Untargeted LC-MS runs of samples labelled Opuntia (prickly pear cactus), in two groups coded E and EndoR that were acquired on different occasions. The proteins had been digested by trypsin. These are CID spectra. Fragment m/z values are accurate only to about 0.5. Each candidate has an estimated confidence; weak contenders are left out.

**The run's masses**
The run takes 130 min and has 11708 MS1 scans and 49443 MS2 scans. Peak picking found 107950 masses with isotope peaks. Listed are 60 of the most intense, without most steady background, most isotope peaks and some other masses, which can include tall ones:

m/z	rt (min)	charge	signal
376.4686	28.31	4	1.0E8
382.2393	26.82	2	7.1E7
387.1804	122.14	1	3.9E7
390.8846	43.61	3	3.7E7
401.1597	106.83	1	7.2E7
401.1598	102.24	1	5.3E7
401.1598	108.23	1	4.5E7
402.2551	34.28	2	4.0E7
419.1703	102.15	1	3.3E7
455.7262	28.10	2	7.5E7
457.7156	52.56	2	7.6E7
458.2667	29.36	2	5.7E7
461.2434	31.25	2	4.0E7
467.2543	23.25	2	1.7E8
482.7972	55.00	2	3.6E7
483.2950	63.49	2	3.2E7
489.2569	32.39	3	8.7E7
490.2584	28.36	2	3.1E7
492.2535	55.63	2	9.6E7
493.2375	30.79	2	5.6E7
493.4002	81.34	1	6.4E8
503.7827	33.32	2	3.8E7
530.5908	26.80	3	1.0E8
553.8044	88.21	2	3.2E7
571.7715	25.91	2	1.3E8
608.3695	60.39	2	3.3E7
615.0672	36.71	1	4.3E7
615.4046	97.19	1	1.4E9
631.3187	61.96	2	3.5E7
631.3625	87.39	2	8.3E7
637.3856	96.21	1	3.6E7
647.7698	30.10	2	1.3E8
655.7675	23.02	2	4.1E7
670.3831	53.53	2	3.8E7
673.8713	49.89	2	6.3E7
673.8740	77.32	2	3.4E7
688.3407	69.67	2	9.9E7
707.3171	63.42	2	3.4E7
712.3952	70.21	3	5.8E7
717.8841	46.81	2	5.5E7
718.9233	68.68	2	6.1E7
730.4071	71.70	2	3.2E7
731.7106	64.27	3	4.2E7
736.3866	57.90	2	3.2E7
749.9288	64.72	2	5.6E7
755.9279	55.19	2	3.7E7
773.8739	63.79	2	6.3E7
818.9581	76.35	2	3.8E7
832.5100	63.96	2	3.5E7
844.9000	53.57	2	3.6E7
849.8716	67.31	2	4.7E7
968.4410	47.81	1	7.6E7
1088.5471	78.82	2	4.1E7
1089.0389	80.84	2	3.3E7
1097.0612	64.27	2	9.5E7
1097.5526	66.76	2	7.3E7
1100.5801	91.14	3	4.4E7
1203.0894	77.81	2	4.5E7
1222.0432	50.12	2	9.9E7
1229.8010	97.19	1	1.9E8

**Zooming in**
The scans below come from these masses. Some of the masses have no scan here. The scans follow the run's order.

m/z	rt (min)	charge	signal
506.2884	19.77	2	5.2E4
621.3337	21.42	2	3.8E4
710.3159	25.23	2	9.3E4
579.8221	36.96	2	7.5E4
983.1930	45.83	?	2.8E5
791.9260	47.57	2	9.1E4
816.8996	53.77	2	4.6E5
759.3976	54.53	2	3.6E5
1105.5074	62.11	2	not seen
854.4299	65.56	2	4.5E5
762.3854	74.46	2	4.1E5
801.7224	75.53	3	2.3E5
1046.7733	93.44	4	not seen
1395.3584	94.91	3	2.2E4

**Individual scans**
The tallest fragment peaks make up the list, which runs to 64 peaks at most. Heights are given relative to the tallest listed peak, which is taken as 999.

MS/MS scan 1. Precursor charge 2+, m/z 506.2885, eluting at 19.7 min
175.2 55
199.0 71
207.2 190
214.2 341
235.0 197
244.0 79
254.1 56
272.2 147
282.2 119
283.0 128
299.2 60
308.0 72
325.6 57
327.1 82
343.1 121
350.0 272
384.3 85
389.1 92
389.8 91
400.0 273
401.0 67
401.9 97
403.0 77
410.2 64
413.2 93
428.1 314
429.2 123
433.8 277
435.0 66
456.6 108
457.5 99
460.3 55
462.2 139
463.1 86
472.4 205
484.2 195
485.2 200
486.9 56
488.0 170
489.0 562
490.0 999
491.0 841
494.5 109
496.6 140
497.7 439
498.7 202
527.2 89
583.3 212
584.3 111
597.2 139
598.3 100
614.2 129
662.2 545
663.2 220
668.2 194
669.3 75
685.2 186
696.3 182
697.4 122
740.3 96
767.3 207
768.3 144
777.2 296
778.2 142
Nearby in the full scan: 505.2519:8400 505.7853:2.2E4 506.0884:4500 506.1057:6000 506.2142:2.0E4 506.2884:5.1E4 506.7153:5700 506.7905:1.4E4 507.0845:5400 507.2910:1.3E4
Assignments:
- b3, 244.0
- y7++, 384.3
- b5-H2O, 410.2
- y3, 413.2
- b5, 428.1
- b5 M+1, 429.2
- y8++, 433.8
- y9++, 462.2
- y4, 484.2
- precursor-H2O++, 496.6
- precursor-NH3++, 497.7
- b6, 527.2
- y5, 583.3
- y6, 696.3
- y7, 767.3
Proposed peptide: SGVALVAHEK isolated at M+1
ID confidence: 90%

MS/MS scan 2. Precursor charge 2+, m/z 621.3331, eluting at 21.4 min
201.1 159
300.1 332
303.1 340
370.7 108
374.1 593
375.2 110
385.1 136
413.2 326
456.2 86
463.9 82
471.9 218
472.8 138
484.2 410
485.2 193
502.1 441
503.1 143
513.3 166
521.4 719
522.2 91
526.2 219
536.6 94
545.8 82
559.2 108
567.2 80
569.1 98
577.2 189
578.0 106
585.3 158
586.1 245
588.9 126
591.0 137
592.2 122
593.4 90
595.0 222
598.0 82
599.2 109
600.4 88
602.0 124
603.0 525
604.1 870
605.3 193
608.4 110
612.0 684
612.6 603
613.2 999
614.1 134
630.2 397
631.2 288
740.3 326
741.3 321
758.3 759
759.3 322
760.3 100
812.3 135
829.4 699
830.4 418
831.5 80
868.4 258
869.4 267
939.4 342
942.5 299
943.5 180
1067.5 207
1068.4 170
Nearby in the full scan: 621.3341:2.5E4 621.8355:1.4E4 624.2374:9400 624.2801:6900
Assignments:
- b2, 201.1
- b3, 300.1
- y2, 303.1
- y3, 374.1
- y3 M+1, 375.2
- a4, 385.1
- b4, 413.2
- a5, 456.2
- y8++, 471.9
- b5 or y4-H2O, 484.2
- y4, 502.1
- y4 M+1, 503.1
- y9++, 521.4
- precursor-H2O++, 612.0
- y5, 630.2
- b7, 740.3
- y6, 758.3
- y6 M+1, 759.3
- y7-NH3, 812.3
- y7, 829.4
- y7 M+1, 830.4
- b8, 868.4
- b9, 939.4
- y8, 942.5
- y8 M+1, 943.5
- b10, 1067.5
- b10 M+1, 1068.4
Proposed peptide: AEVLAQQQAQR
ID confidence: 99%

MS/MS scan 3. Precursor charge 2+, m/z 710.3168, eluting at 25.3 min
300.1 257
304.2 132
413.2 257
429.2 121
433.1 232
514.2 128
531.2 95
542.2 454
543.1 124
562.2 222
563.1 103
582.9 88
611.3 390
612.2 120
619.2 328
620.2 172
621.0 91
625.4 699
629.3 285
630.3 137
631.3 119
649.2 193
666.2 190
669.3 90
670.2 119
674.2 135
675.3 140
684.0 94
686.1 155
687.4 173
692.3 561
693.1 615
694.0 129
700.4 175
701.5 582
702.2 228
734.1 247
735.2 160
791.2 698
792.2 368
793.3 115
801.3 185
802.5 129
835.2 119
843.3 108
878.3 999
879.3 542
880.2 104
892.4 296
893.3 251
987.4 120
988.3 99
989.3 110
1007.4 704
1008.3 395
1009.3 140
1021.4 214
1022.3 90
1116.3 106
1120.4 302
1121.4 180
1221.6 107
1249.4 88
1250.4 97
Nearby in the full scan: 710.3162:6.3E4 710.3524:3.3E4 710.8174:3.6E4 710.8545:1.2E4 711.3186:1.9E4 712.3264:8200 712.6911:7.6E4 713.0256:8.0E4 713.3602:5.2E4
Assignments:
- b3, 300.1
- y2, 304.2
- b4, 413.2
- y3, 433.1
- a5, 514.2
- b5, 542.2
- b5 M+1, 543.1
- y4, 562.2
- y4 M+1, 563.1
- b6-H2O, 611.3
- b6-H2O M+1, 612.2
- y5, 619.2
- y5 M+1, 620.2
- y11++, 625.4
- b6, 629.3
- b6 M+1, 630.3
- b7, 686.1
- precursor-H2O++, 701.5
- y6, 734.1
- y7, 791.2
- y7 M+1, 792.2
- b8, 801.3
- y8, 878.3
- y8 M+1, 879.3
- b10, 987.4
- y9-H2O, 989.3
- y9, 1007.4
- y9 M+1, 1008.3
- y10, 1120.4
- y10 M+1, 1121.4
- y11, 1249.4
Proposed peptide: AVEIESGDGEEER
ID confidence: 99%

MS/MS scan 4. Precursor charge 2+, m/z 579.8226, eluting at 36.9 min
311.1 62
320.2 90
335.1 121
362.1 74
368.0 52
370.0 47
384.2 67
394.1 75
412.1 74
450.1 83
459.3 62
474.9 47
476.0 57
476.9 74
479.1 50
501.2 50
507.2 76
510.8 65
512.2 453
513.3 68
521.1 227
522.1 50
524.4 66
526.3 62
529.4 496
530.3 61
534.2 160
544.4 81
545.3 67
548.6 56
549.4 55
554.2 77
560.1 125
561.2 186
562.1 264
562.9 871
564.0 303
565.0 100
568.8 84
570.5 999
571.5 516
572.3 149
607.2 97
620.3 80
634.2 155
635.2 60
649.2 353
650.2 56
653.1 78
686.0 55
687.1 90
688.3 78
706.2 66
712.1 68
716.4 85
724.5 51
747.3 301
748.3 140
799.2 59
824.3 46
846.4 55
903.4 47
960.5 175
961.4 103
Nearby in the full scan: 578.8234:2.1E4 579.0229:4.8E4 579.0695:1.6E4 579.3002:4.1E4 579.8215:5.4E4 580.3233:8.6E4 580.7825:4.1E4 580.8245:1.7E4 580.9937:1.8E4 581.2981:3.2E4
Assignments:
- y3, 335.1
- a5, 384.2
- b5-H2O, 394.1
- b5, 412.1
- y4, 450.1
- b6-H2O, 507.2
- y5, 521.1
- y5 M+1, 522.1
- y11++, 529.4
- precursor-H2O++, 570.5
- b7-H2O, 620.3
- y6, 634.2
- y6 M+1, 635.2
- y7, 747.3
- y7 M+1, 748.3
- b9, 824.3
- y8, 846.4
- y9, 903.4
- y10, 960.5
- y10 M+1, 961.4
Proposed peptide: TPGGVLLADTSK
ID confidence: 99%

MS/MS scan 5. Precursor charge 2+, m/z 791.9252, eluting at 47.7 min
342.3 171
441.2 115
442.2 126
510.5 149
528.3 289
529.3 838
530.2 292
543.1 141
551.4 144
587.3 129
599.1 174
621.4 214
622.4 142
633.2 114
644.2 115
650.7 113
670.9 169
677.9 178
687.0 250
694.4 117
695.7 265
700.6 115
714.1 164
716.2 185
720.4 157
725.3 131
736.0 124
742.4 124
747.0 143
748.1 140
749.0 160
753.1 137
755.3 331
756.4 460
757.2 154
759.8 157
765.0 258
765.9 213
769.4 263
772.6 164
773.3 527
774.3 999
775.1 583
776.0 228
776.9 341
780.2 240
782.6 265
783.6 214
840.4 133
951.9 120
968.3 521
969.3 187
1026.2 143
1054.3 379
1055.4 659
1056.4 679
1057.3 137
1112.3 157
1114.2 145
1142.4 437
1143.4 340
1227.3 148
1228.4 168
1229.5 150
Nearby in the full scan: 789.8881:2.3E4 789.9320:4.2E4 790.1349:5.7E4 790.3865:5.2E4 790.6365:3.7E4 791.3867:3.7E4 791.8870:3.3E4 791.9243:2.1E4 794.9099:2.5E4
Assignments:
- b3, 342.3
- b4, 441.2
- b5 or y10++, 528.3
- y5, 529.3
- y5 M+1, 530.2
- y12++, 621.4
- y13++, 677.9
- b10, 1054.3
- y10, 1055.4
- y11, 1142.4
- y11 M+1, 1143.4
Proposed peptide: IDIVSPNSEVPVSAR
ID confidence: 90%

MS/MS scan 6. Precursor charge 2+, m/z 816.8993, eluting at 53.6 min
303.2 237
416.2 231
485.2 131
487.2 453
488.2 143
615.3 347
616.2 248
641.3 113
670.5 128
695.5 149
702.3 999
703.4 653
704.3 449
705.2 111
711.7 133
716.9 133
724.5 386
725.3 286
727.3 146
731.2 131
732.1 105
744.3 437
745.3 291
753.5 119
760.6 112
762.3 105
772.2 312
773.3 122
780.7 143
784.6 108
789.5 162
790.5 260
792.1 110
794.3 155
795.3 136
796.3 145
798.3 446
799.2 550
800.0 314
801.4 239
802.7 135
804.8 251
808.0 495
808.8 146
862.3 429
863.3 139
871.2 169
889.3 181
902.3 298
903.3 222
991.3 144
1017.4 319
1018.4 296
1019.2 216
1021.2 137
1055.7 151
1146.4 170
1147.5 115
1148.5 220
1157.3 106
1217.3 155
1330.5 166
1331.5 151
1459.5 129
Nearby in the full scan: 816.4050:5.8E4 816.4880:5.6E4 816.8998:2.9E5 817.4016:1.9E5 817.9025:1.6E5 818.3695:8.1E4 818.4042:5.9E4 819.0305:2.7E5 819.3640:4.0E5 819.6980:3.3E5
Assignments:
- y2, 303.2
- y3, 416.2
- b4, 485.2
- y4, 487.2
- y4 M+1, 488.2
- y5, 615.3
- y6-NH3, 727.3
- b6, 731.2
- y6, 744.3
- precursor-H2O++, 808.0
- b8-H2O, 871.2
- b8, 889.3
- y8, 902.3
- y8 M+1, 903.3
- y9, 1017.4
- b10, 1146.4
- b10 M+1, 1147.5
- y10, 1148.5
- b11, 1217.3
- b12, 1330.5
- b12 M+1, 1331.5
Proposed peptide: ILEEMDSAEQALQR
ID confidence: 99%

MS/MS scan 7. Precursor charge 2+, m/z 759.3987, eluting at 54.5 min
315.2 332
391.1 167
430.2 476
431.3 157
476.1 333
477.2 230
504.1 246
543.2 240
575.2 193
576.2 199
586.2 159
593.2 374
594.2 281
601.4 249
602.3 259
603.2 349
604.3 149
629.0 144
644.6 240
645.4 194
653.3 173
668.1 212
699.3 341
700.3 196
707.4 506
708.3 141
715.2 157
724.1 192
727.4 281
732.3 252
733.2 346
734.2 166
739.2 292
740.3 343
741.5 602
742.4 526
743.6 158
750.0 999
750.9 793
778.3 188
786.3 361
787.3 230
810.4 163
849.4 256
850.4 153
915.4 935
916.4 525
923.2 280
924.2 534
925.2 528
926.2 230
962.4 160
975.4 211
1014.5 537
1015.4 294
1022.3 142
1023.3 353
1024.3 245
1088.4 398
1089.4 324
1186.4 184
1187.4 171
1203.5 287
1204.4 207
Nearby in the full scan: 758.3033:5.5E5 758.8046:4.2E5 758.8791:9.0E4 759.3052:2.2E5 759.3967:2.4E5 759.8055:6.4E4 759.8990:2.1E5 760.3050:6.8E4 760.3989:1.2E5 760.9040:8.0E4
Assignments:
- y3, 315.2
- b3, 391.1
- y4, 430.2
- y4 M+1, 431.3
- a4, 476.1
- b4, 504.1
- y5, 543.2
- a5, 575.2
- b5-NH3, 586.2
- b5, 603.2
- b5 M+1, 604.3
- y7, 699.3
- y7 M+1, 700.3
- b6-NH3, 715.2
- b6, 732.3
- precursor-H2O++, 750.0
- y8, 786.3
- y8 M+1, 787.3
- y9, 915.4
- y9 M+1, 916.4
- b9, 975.4
- y10, 1014.5
- y10 M+1, 1015.4
- b10, 1088.4
- b10 M+1, 1089.4
- b11, 1203.5
- b11 M+1, 1204.4
Proposed peptide: FENLVESGVIDPAK
ID confidence: 99%

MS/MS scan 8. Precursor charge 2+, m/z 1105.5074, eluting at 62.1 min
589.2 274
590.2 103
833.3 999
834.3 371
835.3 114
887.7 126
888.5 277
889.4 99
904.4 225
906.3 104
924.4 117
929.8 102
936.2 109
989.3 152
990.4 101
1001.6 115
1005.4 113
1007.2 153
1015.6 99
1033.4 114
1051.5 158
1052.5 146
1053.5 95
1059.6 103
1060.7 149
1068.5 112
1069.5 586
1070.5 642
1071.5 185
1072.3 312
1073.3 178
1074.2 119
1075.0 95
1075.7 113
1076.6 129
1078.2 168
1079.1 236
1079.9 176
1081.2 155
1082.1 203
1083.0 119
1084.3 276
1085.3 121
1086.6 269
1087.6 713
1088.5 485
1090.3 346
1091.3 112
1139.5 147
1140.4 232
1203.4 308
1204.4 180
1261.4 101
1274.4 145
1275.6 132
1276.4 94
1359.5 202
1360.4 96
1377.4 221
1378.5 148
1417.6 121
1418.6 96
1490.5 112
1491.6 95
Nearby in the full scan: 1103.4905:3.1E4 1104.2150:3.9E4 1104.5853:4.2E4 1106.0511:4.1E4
Assignments:
- y5, 589.2
- y5 M+1, 590.2
- y7, 833.3
- y7 M+1, 834.3
- y8, 904.4
- b9, 936.2
- b10-H2O, 989.3
- b10-H2O M+1, 990.4
- y9, 1005.4
- b11-H2O, 1090.3
- b11-H2O M+1, 1091.3
- y11, 1203.4
- y11 M+1, 1204.4
- y12, 1274.4
- y12 M+1, 1275.6
- b14-H2O, 1359.5
- b14-H2O M+1, 1360.4
- y14, 1490.5
- y14 M+1, 1491.6
Proposed peptide: TVDSDMATDATPTAPFPDVMK
ID confidence: 90%

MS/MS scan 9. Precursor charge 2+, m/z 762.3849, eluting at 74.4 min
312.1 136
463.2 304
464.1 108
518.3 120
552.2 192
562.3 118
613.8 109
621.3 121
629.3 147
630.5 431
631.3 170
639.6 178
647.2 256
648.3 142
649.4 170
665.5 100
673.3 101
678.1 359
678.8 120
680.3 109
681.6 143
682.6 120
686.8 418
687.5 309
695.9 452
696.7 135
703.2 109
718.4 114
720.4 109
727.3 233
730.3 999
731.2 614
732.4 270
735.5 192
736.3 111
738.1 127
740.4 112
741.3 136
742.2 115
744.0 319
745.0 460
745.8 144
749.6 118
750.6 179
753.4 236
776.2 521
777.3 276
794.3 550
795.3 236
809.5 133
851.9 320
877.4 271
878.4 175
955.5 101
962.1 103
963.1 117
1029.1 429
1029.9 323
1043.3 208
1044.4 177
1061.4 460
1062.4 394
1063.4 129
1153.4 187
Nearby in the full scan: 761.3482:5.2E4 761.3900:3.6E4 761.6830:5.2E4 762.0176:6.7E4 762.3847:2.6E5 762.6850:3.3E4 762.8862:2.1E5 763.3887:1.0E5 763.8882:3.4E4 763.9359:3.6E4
Assignments:
- y4, 463.2
- y4 M+1, 464.1
- b4, 518.3
- b5-H2O, 629.3
- b5, 647.2
- b5 M+1, 648.3
- b12++, 695.9
- y7, 730.3
- y7 M+1, 731.2
- precursor-H2O++, 753.4
- b6, 794.3
- b6 M+1, 795.3
- y8, 877.4
- y8 M+1, 878.4
- b9, 1061.4
- b9 M+1, 1062.4
- y10, 1153.4
Proposed peptide: EIKFEFPAVDTLD
ID confidence: 99%

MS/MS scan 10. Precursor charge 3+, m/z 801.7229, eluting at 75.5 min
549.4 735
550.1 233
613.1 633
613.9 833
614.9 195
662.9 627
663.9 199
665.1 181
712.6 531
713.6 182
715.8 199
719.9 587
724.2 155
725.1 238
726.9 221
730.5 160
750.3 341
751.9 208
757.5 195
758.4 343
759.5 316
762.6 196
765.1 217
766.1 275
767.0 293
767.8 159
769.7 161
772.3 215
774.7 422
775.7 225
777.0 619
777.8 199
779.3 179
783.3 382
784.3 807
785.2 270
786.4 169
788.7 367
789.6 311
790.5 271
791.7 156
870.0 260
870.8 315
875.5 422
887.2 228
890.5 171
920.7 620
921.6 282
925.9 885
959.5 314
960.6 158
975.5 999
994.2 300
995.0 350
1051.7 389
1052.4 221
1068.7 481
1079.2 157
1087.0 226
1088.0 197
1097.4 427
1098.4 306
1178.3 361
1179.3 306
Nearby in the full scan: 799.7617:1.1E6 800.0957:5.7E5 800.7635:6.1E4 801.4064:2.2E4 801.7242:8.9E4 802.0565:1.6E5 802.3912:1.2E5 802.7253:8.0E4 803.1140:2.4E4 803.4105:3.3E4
Assignments:
- y10++, 613.1
- y11++, 662.9
- b6, 665.1
- y12++, 712.6
- y6, 758.4
- y13++, 777.0
- y14++, 870.0
- y7, 887.2
- y15++, 920.7
- y16++, 994.2
- y17++, 1051.7
- b9, 1079.2
- y18++, 1087.0
- y9, 1097.4
- y9 M+1, 1098.4
- b10, 1178.3
- b10 M+1, 1179.3
Proposed peptide: DDADFTWEVVKPLEWEKPQA
ID confidence: 99%

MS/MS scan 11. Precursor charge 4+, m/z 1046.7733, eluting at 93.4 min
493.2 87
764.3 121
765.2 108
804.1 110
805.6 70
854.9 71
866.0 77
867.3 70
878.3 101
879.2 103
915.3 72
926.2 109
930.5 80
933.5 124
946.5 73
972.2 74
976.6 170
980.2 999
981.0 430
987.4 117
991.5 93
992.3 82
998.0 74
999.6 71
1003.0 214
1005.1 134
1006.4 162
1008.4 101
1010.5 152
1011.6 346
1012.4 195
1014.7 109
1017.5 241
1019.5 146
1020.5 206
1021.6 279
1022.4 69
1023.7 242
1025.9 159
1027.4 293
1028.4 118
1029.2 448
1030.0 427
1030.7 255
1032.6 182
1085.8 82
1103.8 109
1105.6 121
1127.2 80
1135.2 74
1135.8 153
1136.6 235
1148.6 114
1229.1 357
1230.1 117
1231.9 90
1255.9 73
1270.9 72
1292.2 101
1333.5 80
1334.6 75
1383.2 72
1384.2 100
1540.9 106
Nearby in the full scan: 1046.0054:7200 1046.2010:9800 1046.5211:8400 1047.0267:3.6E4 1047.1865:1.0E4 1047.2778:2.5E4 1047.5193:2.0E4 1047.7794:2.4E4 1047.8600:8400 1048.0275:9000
Assignments:
- y5, 493.2
- y8, 764.3
- y9, 878.3
- y10, 991.5
- y19-H2O++, 998.0
- b8, 1011.6
- b8 M+1, 1012.4
- b21++, 1135.8
- y26++ or b24++, 1333.5
- b25++, 1383.2
Proposed peptide: FSNYEAWLGDPTHIGPSAQVVWPIVGQEILNGDVGGGFR isolated at M+1
ID confidence: 50%
Alternative assignments: FSNYEAWLGDPTHIGPSAQVVWPIVGQEILN[Deamidated]GDVGGGFR - 15%; anything else - 35%
Deamidation and a 13C precursor both add about 1 Da.

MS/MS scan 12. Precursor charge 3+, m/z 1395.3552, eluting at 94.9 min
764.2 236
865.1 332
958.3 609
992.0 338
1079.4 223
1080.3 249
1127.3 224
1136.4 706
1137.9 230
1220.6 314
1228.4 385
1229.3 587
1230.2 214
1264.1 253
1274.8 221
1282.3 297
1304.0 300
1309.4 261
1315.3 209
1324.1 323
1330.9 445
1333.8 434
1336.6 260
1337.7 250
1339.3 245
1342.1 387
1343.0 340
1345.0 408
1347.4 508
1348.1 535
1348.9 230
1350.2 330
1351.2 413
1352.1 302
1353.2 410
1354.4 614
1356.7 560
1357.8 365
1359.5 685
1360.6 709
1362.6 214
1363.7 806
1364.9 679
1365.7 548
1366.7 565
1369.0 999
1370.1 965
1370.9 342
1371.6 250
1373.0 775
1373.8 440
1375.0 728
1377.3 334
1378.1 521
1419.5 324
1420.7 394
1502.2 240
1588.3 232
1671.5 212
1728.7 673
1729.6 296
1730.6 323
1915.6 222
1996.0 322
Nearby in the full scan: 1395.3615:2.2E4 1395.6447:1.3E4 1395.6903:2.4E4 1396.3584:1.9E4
Assignments:
- y8, 764.2
- y17++, 865.1
- b22++, 1228.4
- y26++ or b24++, 1333.8
- y13, 1362.6
- y14, 1419.5
- b29-NH3++ or b29-H2O++, 1588.3
- y17, 1728.7
- y17 M+1, 1729.6
Proposed peptide: FSNYEAWLGDPTHIGPSAQVVWPIVGQEILN[Deamidated]GDVGGGFR
ID confidence: 35%
Alternative assignments: anything else - 65%

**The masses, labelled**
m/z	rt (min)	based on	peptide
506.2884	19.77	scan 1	SGVALVAHEK isolated at M+1
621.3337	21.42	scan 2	AEVLAQQQAQR
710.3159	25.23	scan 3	AVEIESGDGEEER
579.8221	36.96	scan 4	TPGGVLLADTSK
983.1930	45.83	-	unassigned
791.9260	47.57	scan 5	IDIVSPNSEVPVSAR
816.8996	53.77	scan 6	ILEEMDSAEQALQR
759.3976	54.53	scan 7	FENLVESGVIDPAK
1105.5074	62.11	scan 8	TVDSDMATDATPTAPFPDVMK
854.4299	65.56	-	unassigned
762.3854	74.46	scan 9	EIKFEFPAVDTLD
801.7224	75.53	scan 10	DDADFTWEVVKPLEWEKPQA
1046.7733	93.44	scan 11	FSNYEAWLGDPTHIGPSAQVVWPIVGQEILNGDVGGGFR isolated at M+1 (uncertain)
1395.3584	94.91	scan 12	FSNYEAWLGDPTHIGPSAQVVWPIVGQEILN[Deamidated]GDVGGGFR (only a guess)